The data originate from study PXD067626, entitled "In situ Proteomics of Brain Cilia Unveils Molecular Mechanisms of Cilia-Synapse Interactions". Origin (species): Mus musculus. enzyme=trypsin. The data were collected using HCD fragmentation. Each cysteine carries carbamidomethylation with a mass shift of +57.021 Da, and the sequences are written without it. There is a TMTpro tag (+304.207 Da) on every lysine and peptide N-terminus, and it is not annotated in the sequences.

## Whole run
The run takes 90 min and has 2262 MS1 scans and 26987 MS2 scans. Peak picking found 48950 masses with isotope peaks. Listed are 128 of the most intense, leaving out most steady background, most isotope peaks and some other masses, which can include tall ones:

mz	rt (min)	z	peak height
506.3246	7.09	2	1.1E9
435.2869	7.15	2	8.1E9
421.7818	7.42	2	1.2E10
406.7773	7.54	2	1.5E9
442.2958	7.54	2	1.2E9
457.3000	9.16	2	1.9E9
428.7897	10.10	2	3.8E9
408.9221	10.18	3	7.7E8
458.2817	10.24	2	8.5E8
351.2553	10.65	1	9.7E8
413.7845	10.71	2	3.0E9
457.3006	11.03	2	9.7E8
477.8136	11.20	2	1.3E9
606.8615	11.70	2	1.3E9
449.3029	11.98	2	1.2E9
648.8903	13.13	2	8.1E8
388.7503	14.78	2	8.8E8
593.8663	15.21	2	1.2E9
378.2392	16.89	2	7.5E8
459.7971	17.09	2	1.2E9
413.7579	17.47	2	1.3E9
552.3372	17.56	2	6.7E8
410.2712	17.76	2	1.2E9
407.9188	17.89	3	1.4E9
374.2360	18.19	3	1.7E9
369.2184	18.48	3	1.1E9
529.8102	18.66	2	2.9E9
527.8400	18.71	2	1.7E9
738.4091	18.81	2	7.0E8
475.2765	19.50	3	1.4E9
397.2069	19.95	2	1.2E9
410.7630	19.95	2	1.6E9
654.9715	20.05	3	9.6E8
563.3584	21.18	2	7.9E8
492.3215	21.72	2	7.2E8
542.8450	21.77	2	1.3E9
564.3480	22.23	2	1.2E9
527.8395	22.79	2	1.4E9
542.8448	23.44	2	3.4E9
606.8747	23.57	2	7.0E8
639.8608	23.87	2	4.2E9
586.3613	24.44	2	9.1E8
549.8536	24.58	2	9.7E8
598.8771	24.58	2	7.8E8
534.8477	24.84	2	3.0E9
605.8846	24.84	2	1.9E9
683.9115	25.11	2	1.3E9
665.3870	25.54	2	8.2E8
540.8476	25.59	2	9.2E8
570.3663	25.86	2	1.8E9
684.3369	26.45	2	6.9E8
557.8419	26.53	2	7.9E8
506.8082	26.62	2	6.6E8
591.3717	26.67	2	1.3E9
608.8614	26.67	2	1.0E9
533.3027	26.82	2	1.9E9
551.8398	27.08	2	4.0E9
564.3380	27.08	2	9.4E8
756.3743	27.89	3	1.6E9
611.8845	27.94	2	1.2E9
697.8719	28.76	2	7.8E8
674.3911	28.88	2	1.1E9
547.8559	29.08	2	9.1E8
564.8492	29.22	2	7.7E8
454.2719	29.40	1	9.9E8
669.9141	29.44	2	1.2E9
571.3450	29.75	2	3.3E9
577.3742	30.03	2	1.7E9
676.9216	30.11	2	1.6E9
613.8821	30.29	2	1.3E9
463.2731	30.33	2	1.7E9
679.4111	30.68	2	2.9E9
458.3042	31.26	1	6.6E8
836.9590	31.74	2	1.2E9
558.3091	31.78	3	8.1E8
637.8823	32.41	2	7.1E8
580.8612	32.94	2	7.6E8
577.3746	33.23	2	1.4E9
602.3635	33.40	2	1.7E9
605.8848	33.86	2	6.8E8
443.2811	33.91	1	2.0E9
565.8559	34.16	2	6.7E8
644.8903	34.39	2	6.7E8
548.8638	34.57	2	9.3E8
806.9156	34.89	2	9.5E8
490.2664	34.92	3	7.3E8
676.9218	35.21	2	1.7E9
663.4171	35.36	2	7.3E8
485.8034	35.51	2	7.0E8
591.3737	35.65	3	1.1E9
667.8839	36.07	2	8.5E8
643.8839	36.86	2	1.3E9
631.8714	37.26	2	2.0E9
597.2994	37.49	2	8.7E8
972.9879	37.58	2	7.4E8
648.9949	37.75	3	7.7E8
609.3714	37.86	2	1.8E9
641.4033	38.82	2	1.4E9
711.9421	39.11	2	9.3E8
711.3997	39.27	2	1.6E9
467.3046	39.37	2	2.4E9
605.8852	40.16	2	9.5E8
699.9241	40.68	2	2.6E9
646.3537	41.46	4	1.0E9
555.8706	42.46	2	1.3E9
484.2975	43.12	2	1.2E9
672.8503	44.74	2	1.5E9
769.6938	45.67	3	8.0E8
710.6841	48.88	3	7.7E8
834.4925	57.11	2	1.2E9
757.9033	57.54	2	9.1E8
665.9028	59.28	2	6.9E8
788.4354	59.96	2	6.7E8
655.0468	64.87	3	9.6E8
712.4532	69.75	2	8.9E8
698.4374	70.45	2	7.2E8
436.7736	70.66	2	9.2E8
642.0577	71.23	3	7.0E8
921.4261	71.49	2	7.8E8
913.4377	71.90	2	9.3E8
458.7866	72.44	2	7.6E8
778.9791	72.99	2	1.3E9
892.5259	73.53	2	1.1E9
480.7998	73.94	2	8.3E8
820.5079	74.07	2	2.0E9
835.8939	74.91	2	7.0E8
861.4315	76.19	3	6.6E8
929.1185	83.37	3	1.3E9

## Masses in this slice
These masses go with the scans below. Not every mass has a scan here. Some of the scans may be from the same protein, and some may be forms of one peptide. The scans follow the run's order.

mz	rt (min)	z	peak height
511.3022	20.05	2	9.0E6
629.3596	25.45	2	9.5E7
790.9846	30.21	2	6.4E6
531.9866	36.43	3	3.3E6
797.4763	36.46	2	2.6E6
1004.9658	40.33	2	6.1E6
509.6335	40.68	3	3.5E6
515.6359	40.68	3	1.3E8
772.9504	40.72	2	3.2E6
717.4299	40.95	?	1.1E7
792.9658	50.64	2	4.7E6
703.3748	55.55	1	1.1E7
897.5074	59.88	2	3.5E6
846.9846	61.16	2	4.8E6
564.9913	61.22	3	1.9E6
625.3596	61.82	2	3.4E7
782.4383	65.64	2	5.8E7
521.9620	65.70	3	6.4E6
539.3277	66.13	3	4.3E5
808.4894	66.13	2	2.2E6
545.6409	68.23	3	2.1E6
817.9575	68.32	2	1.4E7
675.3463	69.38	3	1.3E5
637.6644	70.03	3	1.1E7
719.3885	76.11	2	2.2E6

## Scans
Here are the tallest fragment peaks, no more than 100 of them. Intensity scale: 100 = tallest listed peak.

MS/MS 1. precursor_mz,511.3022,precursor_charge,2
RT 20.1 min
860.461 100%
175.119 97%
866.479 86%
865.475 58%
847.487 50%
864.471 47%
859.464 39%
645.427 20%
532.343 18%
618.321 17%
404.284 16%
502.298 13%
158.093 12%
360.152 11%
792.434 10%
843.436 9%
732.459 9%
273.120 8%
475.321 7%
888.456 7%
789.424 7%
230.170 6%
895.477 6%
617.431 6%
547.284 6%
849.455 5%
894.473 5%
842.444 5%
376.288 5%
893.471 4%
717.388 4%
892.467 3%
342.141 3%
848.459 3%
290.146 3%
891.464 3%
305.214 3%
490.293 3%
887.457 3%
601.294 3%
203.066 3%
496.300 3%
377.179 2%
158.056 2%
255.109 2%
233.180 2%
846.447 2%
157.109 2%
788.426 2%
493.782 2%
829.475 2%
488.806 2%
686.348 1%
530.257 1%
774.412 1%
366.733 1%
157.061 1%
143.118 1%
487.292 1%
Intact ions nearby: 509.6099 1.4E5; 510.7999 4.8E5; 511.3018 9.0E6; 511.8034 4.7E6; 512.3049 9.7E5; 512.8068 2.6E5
Candidate: VAGISDR - 0.99
Source protein: Tenascin-R (Tnr, Q8BYI9)
Annotated peaks: 157.109 y1-H2O, 158.093 y1-NH3, 175.119 y1, 273.120 y2-NH3, 290.146 y2, 305.214 intact tag, 360.152 y3-NH3, 376.288 a1, 377.179 y3, 404.284 b1, 475.321 b2, 502.298 precursor-H2O^2, 530.257 y5-NH3, 532.343 b3, 547.284 y5, 601.294 y6-NH3, 617.431 a4, 618.321 y6, 645.427 b4, 732.459 b5, 829.475 b6-H2O, 847.487 b6

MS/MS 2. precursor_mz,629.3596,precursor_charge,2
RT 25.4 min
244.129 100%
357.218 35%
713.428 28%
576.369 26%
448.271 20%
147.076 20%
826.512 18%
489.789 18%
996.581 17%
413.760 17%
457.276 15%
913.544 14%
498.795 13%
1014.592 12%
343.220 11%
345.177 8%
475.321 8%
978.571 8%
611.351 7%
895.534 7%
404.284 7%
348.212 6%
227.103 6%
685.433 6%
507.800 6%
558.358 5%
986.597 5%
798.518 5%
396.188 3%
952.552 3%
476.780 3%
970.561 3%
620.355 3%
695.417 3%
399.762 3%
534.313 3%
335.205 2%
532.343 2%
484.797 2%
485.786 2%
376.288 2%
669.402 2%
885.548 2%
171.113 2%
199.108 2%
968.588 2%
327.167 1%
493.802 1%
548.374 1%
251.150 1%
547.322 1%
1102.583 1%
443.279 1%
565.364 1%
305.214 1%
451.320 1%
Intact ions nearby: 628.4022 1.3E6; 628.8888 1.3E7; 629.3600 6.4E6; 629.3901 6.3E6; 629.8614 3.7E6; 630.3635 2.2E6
Candidate: VATHLSTPQ - 0.99
Source protein: Tenascin-R (Tnr, Q8BYI9)
Annotated peaks: 147.076 y1, 171.113 internal TP-CO, 199.108 internal TP, 227.103 y2-NH3, 244.129 y2, 251.150 internal HL, 305.214 intact tag, 327.167 y3-H2O, 345.177 y3, 348.212 b4-H2O^2, 357.218 b4^2, 376.288 a1, 404.284 b1, 413.760 b5^2, 448.271 b6-H2O^2, 457.276 b6^2, 475.321 b2, 498.795 b7-H2O^2, 507.800 b7^2, 547.322 b8-H2O^2, 548.374 a3, 558.358 b3-H2O, 576.369 b3, 620.355 precursor-H2O^2, 685.433 a4, 695.417 b4-H2O, 713.428 b4, 798.518 a5, 826.512 b5, 885.548 a6, 895.534 b6-H2O, 913.544 b6, 986.597 a7, 996.581 b7-H2O, 1014.592 b7

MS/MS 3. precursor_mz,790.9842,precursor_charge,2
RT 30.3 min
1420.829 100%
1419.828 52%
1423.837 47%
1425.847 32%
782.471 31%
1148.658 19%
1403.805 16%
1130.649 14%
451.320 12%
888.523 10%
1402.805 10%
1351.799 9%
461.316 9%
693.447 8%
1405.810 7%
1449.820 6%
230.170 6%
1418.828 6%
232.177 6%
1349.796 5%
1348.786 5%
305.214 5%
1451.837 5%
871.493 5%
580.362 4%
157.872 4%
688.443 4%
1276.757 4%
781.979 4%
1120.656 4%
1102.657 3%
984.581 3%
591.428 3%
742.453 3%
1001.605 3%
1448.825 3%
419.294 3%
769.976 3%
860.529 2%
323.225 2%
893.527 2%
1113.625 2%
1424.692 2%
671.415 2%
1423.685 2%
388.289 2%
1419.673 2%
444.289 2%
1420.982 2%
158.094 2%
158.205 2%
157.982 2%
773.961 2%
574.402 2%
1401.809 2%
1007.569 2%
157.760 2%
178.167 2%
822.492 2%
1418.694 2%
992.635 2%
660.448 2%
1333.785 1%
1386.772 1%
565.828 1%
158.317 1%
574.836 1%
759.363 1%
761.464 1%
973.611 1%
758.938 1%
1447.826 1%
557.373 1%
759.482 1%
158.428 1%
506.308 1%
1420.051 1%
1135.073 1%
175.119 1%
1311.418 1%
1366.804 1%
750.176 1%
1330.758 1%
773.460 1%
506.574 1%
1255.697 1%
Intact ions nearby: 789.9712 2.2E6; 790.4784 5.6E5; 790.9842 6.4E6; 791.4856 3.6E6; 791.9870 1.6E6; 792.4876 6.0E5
Candidate: RINAEIEK - 0.99
Source protein: Guanine nucleotide-binding protein subunit alpha-11 (Gna11, P21278)
Annotated peaks: 305.214 intact tag, 451.320 y1, 461.316 b1, 557.373 b2-NH3, 565.828 b7^2, 574.402 b2, 580.362 y2, 660.448 a3, 671.415 b3-NH3, 688.443 b3, 693.447 y3, 742.453 b4-NH3, 759.482 b4, 781.979 precursor-H2O^2, 782.471 precursor-NH3^2, 822.492 y4, 860.529 a5, 871.493 b5-NH3, 888.523 b5, 893.527 y5, 973.611 a6, 984.581 b6-NH3, 1001.605 b6, 1007.569 y6, 1102.657 a7, 1113.625 b7-NH3, 1120.656 y7, 1130.649 b7

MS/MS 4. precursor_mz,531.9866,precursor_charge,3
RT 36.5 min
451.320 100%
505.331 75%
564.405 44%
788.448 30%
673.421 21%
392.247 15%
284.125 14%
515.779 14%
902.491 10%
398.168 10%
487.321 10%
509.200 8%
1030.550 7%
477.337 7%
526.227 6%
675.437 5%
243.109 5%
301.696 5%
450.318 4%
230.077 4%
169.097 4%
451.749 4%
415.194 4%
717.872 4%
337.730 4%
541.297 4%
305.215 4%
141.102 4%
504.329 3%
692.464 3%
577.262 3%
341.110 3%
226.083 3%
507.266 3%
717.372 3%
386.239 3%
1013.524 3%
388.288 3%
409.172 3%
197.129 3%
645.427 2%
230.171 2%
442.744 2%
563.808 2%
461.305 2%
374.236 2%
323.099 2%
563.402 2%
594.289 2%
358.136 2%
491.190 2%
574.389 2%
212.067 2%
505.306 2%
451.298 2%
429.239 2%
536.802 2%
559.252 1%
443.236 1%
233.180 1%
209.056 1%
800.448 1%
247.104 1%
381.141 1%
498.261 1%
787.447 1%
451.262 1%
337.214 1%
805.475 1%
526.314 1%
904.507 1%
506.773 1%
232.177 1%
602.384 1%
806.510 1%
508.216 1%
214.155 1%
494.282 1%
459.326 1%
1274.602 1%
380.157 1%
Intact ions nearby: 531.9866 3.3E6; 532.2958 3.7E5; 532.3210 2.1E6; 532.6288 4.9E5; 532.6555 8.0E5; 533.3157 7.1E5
Candidate: SIPADNQIK - 0.99
Source protein: NAD(P)H dehydrogenase [quinone] 1 (Nqo1, Q64669)
Annotated peaks: 141.102 internal PA-CO, 169.097 internal PA, 230.077 internal DN, 243.109 internal NQ, 284.125 internal PAD, 305.215 intact tag, 358.136 internal DNQ, 392.247 b1, 398.168 internal PADN, 451.320 y1, 477.337 a2, 487.321 b2-H2O, 505.331 b2, 526.227 internal PADNQ, 526.314 precursor-NH3^3, 536.802 y7-NH3^2, 564.405 y2, 574.389 a3, 602.384 b3, 645.427 a4, 673.421 b4, 675.437 y3-NH3, 692.464 y3, 788.448 b5, 806.510 y4, 902.491 b6, 904.507 y5-NH3, 1013.524 b7-NH3, 1030.550 b7

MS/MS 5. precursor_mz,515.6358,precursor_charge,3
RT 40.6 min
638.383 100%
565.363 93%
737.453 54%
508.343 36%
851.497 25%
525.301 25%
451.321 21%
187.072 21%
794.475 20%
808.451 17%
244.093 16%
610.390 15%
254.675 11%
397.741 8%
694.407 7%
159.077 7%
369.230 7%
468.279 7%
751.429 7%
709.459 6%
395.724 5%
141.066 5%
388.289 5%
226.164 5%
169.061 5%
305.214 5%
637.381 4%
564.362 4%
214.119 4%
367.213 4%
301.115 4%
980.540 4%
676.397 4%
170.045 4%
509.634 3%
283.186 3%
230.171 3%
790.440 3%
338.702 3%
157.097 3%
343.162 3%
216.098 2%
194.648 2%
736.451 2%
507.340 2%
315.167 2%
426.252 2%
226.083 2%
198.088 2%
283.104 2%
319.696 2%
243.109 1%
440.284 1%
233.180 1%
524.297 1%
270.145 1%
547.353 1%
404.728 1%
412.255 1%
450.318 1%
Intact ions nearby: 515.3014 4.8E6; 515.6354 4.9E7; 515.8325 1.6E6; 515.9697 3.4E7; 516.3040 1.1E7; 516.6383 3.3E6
Candidate: YGLVGGEGGK - 0.99
Source protein: Tenascin-R (Tnr, Q8BYI9)
Annotated peaks: 157.097 internal VG, 159.077 internal GE-CO, 169.061 internal GE-H2O, 187.072 internal GE, 214.119 internal VGG, 226.083 internal GGE-H2O, 226.164 y1^2, 244.093 internal GGE, 254.675 y2^2, 283.186 y3^2, 301.115 internal GGEG, 305.214 intact tag, 338.702 y4-H2O^2, 343.162 internal VGGE, 367.213 y5-H2O^2, 395.724 y6-H2O^2, 404.728 y6^2, 440.284 a1, 451.321 y1, 468.279 b1, 508.343 y2, 509.634 precursor-H2O^3, 525.301 b2, 547.353 y3-H2O, 565.363 y3, 610.390 a3, 638.383 b3, 676.397 y4-H2O, 694.407 y4, 709.459 a4, 737.453 b4, 751.429 y5, 790.440 y6-H2O, 794.475 b5, 808.451 y6, 851.497 b6, 980.540 b7

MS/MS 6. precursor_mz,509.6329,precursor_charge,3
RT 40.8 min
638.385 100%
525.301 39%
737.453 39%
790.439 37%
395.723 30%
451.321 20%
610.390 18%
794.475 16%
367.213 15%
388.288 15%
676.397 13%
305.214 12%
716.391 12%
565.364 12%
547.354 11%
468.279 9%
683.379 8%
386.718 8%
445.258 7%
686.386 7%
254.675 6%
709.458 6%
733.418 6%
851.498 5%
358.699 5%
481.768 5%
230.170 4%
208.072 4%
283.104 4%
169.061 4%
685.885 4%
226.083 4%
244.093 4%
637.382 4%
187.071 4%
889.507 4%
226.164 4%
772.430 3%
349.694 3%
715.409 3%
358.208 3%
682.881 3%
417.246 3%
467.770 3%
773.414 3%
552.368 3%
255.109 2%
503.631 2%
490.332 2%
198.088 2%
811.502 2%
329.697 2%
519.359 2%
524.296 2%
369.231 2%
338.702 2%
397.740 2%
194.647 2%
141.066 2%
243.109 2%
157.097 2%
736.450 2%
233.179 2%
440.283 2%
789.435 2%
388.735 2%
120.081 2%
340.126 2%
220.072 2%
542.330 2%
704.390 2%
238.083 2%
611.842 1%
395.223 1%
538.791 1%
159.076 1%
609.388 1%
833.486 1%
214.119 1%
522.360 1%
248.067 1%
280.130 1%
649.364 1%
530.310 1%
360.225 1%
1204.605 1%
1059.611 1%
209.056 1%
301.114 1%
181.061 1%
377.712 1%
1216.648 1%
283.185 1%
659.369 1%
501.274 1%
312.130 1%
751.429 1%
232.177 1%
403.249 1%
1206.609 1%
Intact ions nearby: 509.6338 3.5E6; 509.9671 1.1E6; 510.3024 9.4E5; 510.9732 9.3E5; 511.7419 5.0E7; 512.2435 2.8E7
Compared with scan 5, this peptide measures about 18.01 Da lighter. Shared peaks include scan 5's b4, b5, b6, y1, y1^2, y2^2, y3 and y3^2. Shifted by that mass, divided by the ion's charge: scan 5's y4 to 676.397, y5 to 733.418, y6 to 790.439, y6^2 to 395.723.
Candidate: YGLVGGE[Dehydrated]GGK - 0.90
Source protein: Tenascin-R (Tnr, Q8BYI9)
Annotated peaks: 141.066 internal GE[Dehydrated]-CO, 157.097 internal VG, 169.061 internal GE[Dehydrated], 208.072 internal GGE[Dehydrated]-H2O, 214.119 internal VGG, 226.083 internal GGE[Dehydrated], 226.164 y1^2, 254.675 y2^2, 283.104 internal GGE[Dehydrated]G, 283.185 y3^2, 305.214 intact tag, 329.697 y4-H2O^2, 338.702 y4^2, 358.208 y5-H2O^2, 358.699 y5-NH3^2, 367.213 y5^2, 386.718 y6-H2O^2, 395.723 y6^2, 440.283 a1, 445.258 y7^2, 451.321 y1, 468.279 b1, 490.332 y2-H2O, 503.631 precursor-H2O^3, 525.301 b2, 530.310 y9^2, 547.354 y3-H2O, 565.364 y3, 610.390 a3, 638.385 b3, 659.369 y4-NH3, 676.397 y4, 709.458 a4, 715.409 y5-H2O, 716.391 y5-NH3, 733.418 y5, 737.453 b4, 772.430 y6-H2O, 773.414 y6-NH3, 790.439 y6, 794.475 b5, 833.486 b6-H2O, 851.498 b6, 889.507 y7, 1059.611 y9

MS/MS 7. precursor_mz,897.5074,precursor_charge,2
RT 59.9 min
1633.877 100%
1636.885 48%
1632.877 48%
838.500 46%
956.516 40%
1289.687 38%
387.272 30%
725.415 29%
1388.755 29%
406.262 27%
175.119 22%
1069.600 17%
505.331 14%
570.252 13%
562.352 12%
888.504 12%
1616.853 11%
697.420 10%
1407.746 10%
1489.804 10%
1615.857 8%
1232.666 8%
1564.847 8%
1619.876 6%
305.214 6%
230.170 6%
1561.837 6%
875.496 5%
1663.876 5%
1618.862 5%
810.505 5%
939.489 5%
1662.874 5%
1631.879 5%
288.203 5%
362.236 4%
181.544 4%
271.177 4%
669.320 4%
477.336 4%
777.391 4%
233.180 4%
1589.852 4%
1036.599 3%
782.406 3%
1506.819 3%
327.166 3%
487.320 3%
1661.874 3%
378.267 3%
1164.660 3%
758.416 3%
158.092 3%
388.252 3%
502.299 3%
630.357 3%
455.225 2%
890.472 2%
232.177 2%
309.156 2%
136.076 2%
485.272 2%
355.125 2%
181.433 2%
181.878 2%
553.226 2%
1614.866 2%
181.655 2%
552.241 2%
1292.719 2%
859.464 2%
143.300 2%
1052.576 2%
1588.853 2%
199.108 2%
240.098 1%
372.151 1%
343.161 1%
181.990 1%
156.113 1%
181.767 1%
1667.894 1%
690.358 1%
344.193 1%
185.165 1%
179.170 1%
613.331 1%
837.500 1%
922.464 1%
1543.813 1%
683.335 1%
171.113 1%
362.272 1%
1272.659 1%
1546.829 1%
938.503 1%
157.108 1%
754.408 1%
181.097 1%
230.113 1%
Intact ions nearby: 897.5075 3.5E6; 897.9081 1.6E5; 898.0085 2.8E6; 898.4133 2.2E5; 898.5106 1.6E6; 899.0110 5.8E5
Candidate: TVGYLPTQQDVLR - 0.99
Source protein: Guanine nucleotide-binding protein subunit alpha-11 (Gna11, P21278)
Annotated peaks: 136.076 immonium Y, 157.108 y1-H2O, 158.092 y1-NH3, 171.113 internal PT-CO, 175.119 y1, 181.097 internal PT-H2O, 199.108 internal PT, 230.113 internal TQ, 271.177 y2-NH3, 288.203 y2, 305.214 intact tag, 309.156 internal PTQ-H2O, 327.166 internal PTQ, 343.161 internal QDV, 372.151 internal QQD, 378.267 a1, 387.272 y3, 406.262 b1, 455.225 internal PTQQ, 477.336 a2, 485.272 y4-NH3, 487.320 b2-H2O, 502.299 y4, 505.331 b2, 562.352 b3, 570.252 internal PTQQD, 613.331 y5-NH3, 630.357 y5, 669.320 internal PTQQDV, 697.420 a4, 725.415 b4, 758.416 y6, 810.505 a5, 838.500 b5, 859.464 y7, 888.504 precursor-H2O^2, 938.503 y8-H2O, 939.489 y8-NH3, 956.516 y8, 1036.599 b7, 1052.576 y9-NH3, 1069.600 y9, 1164.660 b8, 1232.666 y10, 1272.659 y11-NH3, 1289.687 y11, 1292.719 b9, 1388.755 y12, 1407.746 b10, 1506.819 b11

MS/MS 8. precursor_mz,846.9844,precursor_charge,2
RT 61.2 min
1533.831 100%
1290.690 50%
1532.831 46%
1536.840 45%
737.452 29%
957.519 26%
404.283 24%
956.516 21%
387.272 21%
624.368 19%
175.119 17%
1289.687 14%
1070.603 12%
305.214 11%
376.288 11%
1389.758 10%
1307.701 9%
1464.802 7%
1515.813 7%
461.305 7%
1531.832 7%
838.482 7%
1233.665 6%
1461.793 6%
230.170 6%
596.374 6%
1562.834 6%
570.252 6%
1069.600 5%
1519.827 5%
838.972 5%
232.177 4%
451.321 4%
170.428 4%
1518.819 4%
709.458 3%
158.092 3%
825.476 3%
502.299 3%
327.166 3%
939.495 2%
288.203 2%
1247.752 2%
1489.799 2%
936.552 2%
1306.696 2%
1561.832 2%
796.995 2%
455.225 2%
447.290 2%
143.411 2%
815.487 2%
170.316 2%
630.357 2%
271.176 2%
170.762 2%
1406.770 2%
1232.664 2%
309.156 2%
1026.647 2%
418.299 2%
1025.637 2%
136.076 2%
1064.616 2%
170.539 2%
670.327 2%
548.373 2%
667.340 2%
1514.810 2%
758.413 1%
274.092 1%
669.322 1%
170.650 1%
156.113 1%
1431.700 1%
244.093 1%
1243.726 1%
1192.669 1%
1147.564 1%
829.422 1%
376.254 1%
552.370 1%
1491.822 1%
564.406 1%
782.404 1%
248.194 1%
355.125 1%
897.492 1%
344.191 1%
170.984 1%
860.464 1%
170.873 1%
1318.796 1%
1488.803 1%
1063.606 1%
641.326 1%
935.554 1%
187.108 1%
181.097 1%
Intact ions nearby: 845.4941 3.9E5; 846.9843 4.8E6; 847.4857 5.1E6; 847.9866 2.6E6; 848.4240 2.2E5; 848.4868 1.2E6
Against scan 7, the neutral mass is about 101.05 Da lighter. The peaks in common include scan 7's y3, y4, y5, y6, y8, y9, y10 and y11. Shifted by that mass: scan 7's b2 to 404.283 (b1 here), b3 to 461.305 (b2 here), b4 to 624.368 (b3 here), b5 to 737.452 (b4 here), b7 to 935.554 (b6 here).
Candidate: VGYLPTQQDVLR - 0.99
Source protein: Guanine nucleotide-binding protein subunit alpha-11 (Gna11, P21278)
Annotated peaks: 136.076 immonium Y, 158.092 y1-NH3, 175.119 y1, 271.176 y2-NH3, 288.203 y2, 305.214 intact tag, 309.156 internal PTQ-H2O, 327.166 internal PTQ, 376.288 a1, 387.272 y3, 404.283 b1, 455.225 internal PTQQ, 461.305 b2, 502.299 y4, 570.252 internal PTQQD, 596.374 a3, 624.368 b3, 630.357 y5, 669.322 internal PTQQDV, 709.458 a4, 737.452 b4, 758.413 y6, 935.554 b6, 939.495 y8-NH3, 956.516 y8, 1063.606 b7, 1069.600 y9, 1232.664 y10, 1289.687 y11, 1306.696 b9

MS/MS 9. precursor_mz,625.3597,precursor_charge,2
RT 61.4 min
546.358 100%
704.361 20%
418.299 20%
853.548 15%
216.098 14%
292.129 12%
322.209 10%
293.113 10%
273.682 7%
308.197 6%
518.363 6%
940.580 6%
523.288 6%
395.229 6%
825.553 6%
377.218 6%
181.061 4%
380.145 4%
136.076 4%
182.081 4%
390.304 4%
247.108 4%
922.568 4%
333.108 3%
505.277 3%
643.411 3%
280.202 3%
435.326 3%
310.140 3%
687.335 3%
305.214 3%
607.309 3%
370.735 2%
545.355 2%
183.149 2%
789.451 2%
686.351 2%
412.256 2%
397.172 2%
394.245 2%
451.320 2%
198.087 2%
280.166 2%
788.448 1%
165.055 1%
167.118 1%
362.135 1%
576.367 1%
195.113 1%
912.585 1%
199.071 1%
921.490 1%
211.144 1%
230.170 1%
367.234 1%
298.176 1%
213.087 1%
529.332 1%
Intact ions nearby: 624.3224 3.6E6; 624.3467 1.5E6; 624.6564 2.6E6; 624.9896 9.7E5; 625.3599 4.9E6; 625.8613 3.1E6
Candidate: LQPPLSQY - 0.99
Source protein: Tenascin-R (Tnr, Q8BYI9)
Annotated peaks: 136.076 immonium Y, 167.118 internal PP-CO, 182.081 y1, 183.149 internal PL-CO, 195.113 internal PP, 198.087 internal SQ-H2O, 211.144 internal PL, 216.098 internal SQ, 280.166 internal PLS-H2O, 292.129 y2-H2O, 293.113 y2-NH3, 298.176 internal PLS, 305.214 intact tag, 308.197 internal PPL, 310.140 y2, 380.145 y3-NH3, 390.304 a1, 395.229 internal PPLS, 397.172 y3, 418.299 b1, 518.363 a2, 523.288 internal PPLSQ, 529.332 b2-NH3, 546.358 b2, 607.309 y5, 643.411 b3, 686.351 y6-H2O, 687.335 y6-NH3, 704.361 y6, 825.553 a5, 853.548 b5, 912.585 a6, 922.568 b6-H2O, 940.580 b6

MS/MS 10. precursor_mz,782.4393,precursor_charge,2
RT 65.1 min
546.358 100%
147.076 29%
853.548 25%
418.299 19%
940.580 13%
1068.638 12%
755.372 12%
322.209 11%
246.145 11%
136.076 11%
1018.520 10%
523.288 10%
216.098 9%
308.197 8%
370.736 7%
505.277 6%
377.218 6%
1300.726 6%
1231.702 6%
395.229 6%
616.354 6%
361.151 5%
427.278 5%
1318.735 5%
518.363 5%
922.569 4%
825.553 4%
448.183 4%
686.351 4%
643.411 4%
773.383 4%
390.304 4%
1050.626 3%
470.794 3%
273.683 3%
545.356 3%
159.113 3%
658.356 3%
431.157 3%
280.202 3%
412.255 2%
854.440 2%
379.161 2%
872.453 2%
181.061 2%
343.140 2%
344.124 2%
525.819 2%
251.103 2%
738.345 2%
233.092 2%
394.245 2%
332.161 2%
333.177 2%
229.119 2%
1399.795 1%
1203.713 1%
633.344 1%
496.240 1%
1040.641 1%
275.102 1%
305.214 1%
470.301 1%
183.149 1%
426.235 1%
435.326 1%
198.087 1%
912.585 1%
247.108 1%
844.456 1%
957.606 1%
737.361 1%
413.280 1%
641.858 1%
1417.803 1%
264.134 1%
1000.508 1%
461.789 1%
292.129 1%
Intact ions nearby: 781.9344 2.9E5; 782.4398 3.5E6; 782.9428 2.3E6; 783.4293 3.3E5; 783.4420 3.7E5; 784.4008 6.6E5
Compared with scan 9, the neutral mass is about 314.16 Da heavier. Shared peaks include scan 9's b1, b2, b3, b5 and b6. Moved by the same mass: that scan's y1 to 496.240 (y4 here), y6 to 1018.520 (y9 here).
Candidate: LQPPLSQYSVQ - 0.99
Source protein: Tenascin-R (Tnr, Q8BYI9)
Annotated peaks: 136.076 immonium Y, 147.076 y1, 198.087 internal SQ-H2O, 216.098 internal SQ, 229.119 y2-NH3, 233.092 internal YS-H2O, 246.145 y2, 251.103 internal YS, 264.134 internal QY-CO, 292.129 internal QY, 305.214 intact tag, 308.197 internal PPL, 333.177 y3, 361.151 internal SQY-H2O, 379.161 internal SQY, 390.304 a1, 395.229 internal PPLS, 418.299 b1, 426.235 internal PLSQ, 496.240 y4, 518.363 a2, 523.288 internal PPLSQ, 546.358 b2, 643.411 b3, 686.351 internal PPLSQY, 825.553 a5, 853.548 b5, 912.585 a6, 922.569 b6-H2O, 940.580 b6, 1000.508 y9-H2O, 1018.520 y9, 1040.641 a7, 1050.626 b7-H2O, 1068.638 b7, 1203.713 a8, 1231.702 b8, 1300.726 b9-H2O, 1318.735 b9, 1399.795 b10-H2O, 1417.803 b10

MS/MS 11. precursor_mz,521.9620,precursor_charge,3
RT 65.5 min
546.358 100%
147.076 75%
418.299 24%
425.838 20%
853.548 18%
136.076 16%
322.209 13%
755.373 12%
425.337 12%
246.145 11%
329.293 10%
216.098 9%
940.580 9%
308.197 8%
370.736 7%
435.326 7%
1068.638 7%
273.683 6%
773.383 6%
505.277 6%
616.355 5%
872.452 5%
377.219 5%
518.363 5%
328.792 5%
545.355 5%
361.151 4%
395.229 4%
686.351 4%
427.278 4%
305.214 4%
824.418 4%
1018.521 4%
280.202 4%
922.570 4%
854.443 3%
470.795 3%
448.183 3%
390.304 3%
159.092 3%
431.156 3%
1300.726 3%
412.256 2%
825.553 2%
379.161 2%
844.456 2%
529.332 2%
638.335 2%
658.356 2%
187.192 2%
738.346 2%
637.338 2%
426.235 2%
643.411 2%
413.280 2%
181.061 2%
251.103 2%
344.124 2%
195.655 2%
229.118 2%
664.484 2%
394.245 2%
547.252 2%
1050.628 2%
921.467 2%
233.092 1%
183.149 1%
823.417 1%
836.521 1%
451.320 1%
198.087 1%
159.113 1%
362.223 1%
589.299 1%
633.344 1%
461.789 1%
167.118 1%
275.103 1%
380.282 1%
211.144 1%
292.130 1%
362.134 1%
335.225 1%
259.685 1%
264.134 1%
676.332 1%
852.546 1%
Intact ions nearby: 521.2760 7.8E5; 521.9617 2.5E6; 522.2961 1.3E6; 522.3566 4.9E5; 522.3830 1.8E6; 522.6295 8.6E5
Same neutral mass as scan 10, in a different charge state and at about the same time. The peaks in common include scan 10's b2, b3, b5, b6, b7, y1, y2 and y9.
Candidate: LQPPLSQYSVQ - 0.99
Source protein: Tenascin-R (Tnr, Q8BYI9)
Annotated peaks: 136.076 immonium Y, 147.076 y1, 183.149 internal PL-CO, 198.087 internal SQ-H2O, 211.144 internal PL, 216.098 internal SQ, 229.118 y2-NH3, 233.092 internal YS-H2O, 246.145 y2, 251.103 internal YS, 264.134 internal QY-CO, 292.130 internal QY, 305.214 intact tag, 308.197 internal PPL, 361.151 internal SQY-H2O, 379.161 internal SQY, 390.304 a1, 395.229 internal PPLS, 418.299 b1, 426.235 internal PLSQ, 518.363 a2, 529.332 b2-NH3, 546.358 b2, 589.299 internal PLSQY, 643.411 b3, 676.332 internal PLSQYS, 686.351 internal PPLSQY, 824.418 y7, 825.553 a5, 836.521 b5-NH3, 853.548 b5, 921.467 y8, 922.570 b6-H2O, 940.580 b6, 1018.521 y9, 1050.628 b7-H2O, 1068.638 b7, 1300.726 b9-H2O

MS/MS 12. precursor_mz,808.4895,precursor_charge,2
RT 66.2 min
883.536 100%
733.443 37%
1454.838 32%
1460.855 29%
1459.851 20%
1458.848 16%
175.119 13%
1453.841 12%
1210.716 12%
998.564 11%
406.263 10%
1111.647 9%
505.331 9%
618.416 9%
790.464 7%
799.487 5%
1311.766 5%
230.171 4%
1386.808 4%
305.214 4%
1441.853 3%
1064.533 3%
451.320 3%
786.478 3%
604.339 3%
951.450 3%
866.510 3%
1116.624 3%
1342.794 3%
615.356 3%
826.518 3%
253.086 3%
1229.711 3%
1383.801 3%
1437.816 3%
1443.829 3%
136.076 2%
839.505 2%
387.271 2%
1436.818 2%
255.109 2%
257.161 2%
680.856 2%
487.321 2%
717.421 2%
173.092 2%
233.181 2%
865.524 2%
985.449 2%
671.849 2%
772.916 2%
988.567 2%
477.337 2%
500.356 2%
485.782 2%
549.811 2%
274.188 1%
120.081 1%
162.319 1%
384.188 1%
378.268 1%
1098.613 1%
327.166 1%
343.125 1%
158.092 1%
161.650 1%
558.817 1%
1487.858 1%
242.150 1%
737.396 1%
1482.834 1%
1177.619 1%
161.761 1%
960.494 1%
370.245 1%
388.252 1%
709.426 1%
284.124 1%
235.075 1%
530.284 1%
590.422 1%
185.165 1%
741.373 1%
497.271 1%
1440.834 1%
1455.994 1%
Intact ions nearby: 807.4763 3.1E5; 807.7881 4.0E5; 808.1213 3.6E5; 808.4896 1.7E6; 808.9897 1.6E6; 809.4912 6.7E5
Candidate: TVIDGPTQILVR - 0.99
Source protein: Tenascin-R (Tnr, Q8BYI9)
Annotated peaks: 158.092 y1-NH3, 175.119 y1, 242.150 internal QI, 257.161 y2-NH3, 274.188 y2, 305.214 intact tag, 327.166 internal PTQ, 370.245 y3-NH3, 378.268 a1, 384.188 internal GPTQ, 387.271 y3, 406.263 b1, 477.337 a2, 487.321 b2-H2O, 500.356 y4, 505.331 b2, 590.422 a3, 618.416 b3, 733.443 b4, 790.464 b5, 799.487 precursor-H2O^2, 826.518 y7, 865.524 y8-H2O, 866.510 y8-NH3, 883.536 y8, 988.567 b7, 998.564 y9, 1098.613 b8-H2O, 1111.647 y10, 1116.624 b8, 1210.716 y11, 1229.711 b9, 1342.794 b10, 1441.853 b11

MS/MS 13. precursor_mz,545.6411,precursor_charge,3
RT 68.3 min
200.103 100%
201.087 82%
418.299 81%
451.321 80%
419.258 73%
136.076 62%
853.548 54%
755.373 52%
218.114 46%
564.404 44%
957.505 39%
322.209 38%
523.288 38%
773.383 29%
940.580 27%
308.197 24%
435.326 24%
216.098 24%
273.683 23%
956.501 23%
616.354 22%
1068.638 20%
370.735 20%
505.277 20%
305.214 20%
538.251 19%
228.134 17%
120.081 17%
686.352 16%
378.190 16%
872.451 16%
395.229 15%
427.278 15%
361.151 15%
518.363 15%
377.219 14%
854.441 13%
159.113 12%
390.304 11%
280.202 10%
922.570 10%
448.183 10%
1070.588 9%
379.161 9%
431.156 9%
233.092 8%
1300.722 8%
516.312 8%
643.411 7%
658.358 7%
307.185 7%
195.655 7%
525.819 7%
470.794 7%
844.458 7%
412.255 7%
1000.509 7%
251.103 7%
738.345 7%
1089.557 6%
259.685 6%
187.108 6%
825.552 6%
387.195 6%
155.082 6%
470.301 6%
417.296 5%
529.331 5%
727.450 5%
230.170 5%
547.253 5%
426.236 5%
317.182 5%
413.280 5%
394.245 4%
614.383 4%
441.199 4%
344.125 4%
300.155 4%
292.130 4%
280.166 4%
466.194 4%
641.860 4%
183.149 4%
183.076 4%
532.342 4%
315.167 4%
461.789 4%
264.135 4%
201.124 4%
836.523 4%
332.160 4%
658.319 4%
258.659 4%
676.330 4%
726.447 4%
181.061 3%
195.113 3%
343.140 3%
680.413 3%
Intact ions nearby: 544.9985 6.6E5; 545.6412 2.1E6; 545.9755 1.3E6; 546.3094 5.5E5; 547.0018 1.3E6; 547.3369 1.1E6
Against scan 11, the neutral mass is about 71.04 Da heavier. Recurring here: that scan's b1, b3, b5, b6 and b7. Shifted by that mass: scan 11's y1 to 218.114 (y2 here), y2 to 317.182 (y3 here), y9 to 1089.557 (y10 here).
Candidate: LQPPLSQYSVQA - 0.99
Source protein: Tenascin-R (Tnr, Q8BYI9)
Annotated peaks: 136.076 immonium Y, 200.103 y2-H2O, 201.087 y2-NH3, 218.114 y2, 300.155 y3-NH3, 305.214 intact tag, 308.197 internal PPL, 315.167 internal SVQ, 317.182 y3, 361.151 internal SQY-H2O, 379.161 internal SQY, 390.304 a1, 395.229 internal PPLS, 418.299 b1, 426.236 internal PLSQ, 466.194 internal SQYS, 518.363 a2, 523.288 internal PPLSQ, 529.331 b2-NH3, 643.411 b3, 676.330 internal PLSQYS, 686.352 internal PPLSQY, 825.552 a5, 836.523 b5-NH3, 853.548 b5, 922.570 b6-H2O, 940.580 b6, 1068.638 b7, 1089.557 y10, 1300.722 b9-H2O

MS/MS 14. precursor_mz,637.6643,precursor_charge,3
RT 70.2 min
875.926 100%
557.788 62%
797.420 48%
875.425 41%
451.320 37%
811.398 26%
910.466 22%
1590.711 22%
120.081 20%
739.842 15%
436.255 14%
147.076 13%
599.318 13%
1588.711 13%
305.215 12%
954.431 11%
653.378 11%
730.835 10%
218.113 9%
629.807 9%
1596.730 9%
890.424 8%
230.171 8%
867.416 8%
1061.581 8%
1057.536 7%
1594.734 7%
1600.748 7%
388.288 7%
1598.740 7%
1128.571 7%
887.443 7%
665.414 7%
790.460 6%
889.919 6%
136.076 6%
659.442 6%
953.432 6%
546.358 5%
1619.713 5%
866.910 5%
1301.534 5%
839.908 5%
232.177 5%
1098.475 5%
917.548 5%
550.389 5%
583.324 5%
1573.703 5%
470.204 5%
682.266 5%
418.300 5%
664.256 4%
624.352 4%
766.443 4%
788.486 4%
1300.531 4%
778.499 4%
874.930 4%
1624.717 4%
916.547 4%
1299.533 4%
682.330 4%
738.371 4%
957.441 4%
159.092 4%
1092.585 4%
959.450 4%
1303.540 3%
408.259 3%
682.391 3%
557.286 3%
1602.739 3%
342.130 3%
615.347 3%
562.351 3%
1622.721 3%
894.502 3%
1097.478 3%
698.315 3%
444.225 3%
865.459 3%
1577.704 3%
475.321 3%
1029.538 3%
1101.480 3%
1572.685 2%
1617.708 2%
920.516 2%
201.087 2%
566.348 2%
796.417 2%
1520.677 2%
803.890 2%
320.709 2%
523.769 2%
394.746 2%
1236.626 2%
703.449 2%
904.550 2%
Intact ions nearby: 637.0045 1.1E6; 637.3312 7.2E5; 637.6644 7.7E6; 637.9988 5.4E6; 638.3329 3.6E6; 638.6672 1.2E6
Candidate: MFVDLNPDSDK and a sodium ion in place of a proton (+21.982 Da), position not fixed by the fragments - 0.90
Source protein: Guanine nucleotide-binding protein subunit alpha-11 (Gna11, P21278) (or a close relative)
Annotated peaks: 120.081 immonium F, 305.215 intact tag, 408.259 a1, 436.255 b1, 444.225 y5^2, 451.320 y1, 557.788 y7^2, 566.348 y2, 583.324 b2, 653.378 y3, 682.391 b3, 738.371 y10^2, 797.420 b4, 887.443 y5

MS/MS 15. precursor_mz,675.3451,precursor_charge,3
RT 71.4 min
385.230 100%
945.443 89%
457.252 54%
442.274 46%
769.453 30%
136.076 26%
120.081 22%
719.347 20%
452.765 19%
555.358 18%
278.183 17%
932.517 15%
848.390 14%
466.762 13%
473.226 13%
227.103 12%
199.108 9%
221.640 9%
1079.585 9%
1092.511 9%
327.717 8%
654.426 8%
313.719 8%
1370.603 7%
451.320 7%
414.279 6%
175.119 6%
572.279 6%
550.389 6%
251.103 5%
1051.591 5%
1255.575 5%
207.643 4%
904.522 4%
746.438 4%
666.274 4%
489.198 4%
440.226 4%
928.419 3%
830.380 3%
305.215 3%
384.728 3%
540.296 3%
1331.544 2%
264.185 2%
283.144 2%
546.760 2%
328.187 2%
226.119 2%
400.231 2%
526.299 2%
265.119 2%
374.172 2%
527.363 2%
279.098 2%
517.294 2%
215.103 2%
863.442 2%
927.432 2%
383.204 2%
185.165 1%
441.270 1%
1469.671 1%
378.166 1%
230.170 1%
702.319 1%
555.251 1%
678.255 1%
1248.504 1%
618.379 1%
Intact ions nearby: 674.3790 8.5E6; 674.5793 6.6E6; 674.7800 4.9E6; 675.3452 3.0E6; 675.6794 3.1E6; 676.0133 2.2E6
Candidate: HLVDYFPEFDGPQR - 0.99
Source protein: Guanine nucleotide-binding protein subunit alpha-11 (Gna11, P21278)
Annotated peaks: 120.081 immonium F, 136.076 immonium Y, 175.119 y1, 199.108 internal PE-CO, 215.103 internal VD, 221.640 b1^2, 226.119 internal PQ, 227.103 internal PE, 251.103 internal DY-CO, 278.183 b2^2, 279.098 internal DY, 305.215 intact tag, 327.717 b3^2, 328.187 internal LVD, 374.172 internal FPE, 378.166 internal VDY, 383.204 y3-NH3, 385.230 b4^2, 400.231 y3, 414.279 a1, 440.226 y4-NH3, 442.274 b1, 457.252 y4, 466.762 b5^2, 473.226 y8^2, 489.198 internal PEFD, 527.363 a2, 540.296 b6^2, 546.760 y9^2, 555.251 y5-NH3, 555.358 b2, 572.279 y5, 654.426 b3, 702.319 y6-NH3, 719.347 y6, 769.453 b4, 830.380 y7-H2O, 848.390 y7, 904.522 a5, 927.432 y8-H2O, 928.419 y8-NH3, 932.517 b5, 945.443 y8, 1051.591 a6, 1079.585 b6, 1092.511 y9, 1255.575 y10, 1370.603 y11, 1469.671 y12

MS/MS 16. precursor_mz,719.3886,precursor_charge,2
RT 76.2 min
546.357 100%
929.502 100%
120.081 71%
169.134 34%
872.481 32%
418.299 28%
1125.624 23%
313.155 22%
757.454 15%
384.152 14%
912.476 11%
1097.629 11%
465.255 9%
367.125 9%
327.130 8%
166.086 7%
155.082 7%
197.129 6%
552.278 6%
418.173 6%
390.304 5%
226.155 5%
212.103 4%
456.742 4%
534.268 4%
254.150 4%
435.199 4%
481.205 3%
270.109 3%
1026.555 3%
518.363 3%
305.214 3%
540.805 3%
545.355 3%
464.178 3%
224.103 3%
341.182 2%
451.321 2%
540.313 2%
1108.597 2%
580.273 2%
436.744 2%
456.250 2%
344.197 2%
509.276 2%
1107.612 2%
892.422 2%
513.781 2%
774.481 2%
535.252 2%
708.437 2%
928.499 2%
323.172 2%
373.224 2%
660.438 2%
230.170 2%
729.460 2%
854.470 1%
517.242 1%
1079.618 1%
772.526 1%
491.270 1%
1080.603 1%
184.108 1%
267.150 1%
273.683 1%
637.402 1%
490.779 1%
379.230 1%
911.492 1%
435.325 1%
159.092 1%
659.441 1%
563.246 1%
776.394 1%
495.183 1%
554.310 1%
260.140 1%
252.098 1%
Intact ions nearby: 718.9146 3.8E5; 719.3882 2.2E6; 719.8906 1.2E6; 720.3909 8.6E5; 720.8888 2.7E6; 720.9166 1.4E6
Candidate: IQPNDGPVFF - 0.99
Source protein: CB1 cannabinoid receptor-interacting protein 1 (Cnrip1, Q5M8N0)
Annotated peaks: 120.081 immonium F, 155.082 internal GP, 166.086 y1, 169.134 internal PV-CO, 184.108 internal PN-CO, 197.129 internal PV, 212.103 internal PN, 254.150 internal GPV, 270.109 internal DGP, 305.214 intact tag, 313.155 y2, 327.130 internal PND, 344.197 internal PVF, 384.152 internal PNDG, 390.304 a1, 418.299 b1, 481.205 internal PNDGP, 509.276 y4, 518.363 a2, 546.357 b2, 580.273 internal PNDGPV, 729.460 a4, 757.454 b4, 854.470 b5-H2O, 872.481 b5, 892.422 y8, 911.492 b6-H2O, 912.476 b6-NH3, 929.502 b6, 1026.555 b7, 1097.629 a8, 1107.612 b8-H2O, 1108.597 b8-NH3, 1125.624 b8

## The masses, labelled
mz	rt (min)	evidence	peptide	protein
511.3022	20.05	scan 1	VAGISDR	Tnr
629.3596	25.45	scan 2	VATHLSTPQ	Tnr
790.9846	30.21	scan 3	RINAEIEK	Gna11
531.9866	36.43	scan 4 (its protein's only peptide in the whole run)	SIPADNQIK	Nqo1 (rests on one peptide)
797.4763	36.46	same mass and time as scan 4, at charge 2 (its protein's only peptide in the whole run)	SIPADNQIK	Nqo1 (rests on one peptide)
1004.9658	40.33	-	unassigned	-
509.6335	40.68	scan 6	YGLVGGE[Dehydrated]GGK	Tnr
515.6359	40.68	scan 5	YGLVGGEGGK	Tnr
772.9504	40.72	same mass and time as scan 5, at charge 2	YGLVGGEGGK	Tnr
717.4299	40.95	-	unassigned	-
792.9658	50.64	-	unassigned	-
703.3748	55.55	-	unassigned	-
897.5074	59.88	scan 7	TVGYLPTQQDVLR	Gna11
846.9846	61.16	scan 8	VGYLPTQQDVLR	Gna11
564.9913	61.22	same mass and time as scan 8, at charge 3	VGYLPTQQDVLR	Gna11
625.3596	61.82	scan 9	LQPPLSQY	Tnr
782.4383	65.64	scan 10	LQPPLSQYSVQ	Tnr
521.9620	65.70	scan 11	LQPPLSQYSVQ	Tnr
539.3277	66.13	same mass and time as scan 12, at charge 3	TVIDGPTQILVR	Tnr
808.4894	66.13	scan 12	TVIDGPTQILVR	Tnr
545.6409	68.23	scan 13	LQPPLSQYSVQA	Tnr
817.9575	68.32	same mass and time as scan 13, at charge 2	LQPPLSQYSVQA	Tnr
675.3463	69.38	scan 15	HLVDYFPEFDGPQR	Gna11
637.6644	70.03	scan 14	MFVDLNPDSDK + a sodium ion in place of a proton (+21.982 Da) (site open)	Gna11 (or a close relative)
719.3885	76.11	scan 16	IQPNDGPVFF	Cnrip1

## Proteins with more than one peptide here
- Scans 1, 2, 5, 6, 9, 10, 11, 12 and 13: 7 peptides of Tenascin-R (Tnr, Q8BYI9). These scans cover residues 334-340, 411-419, 502-513, 538-547 and 552-563 of its 1358 residues.
- Scans 3, 7, 8, 14 and 15: 5 peptides of Guanine nucleotide-binding protein subunit alpha-11 (Gna11, P21278). These scans cover residues 20-27, 169-181, 287-300 and 312-322 of its 359 residues. 1 of the peptides could also come from a close relative.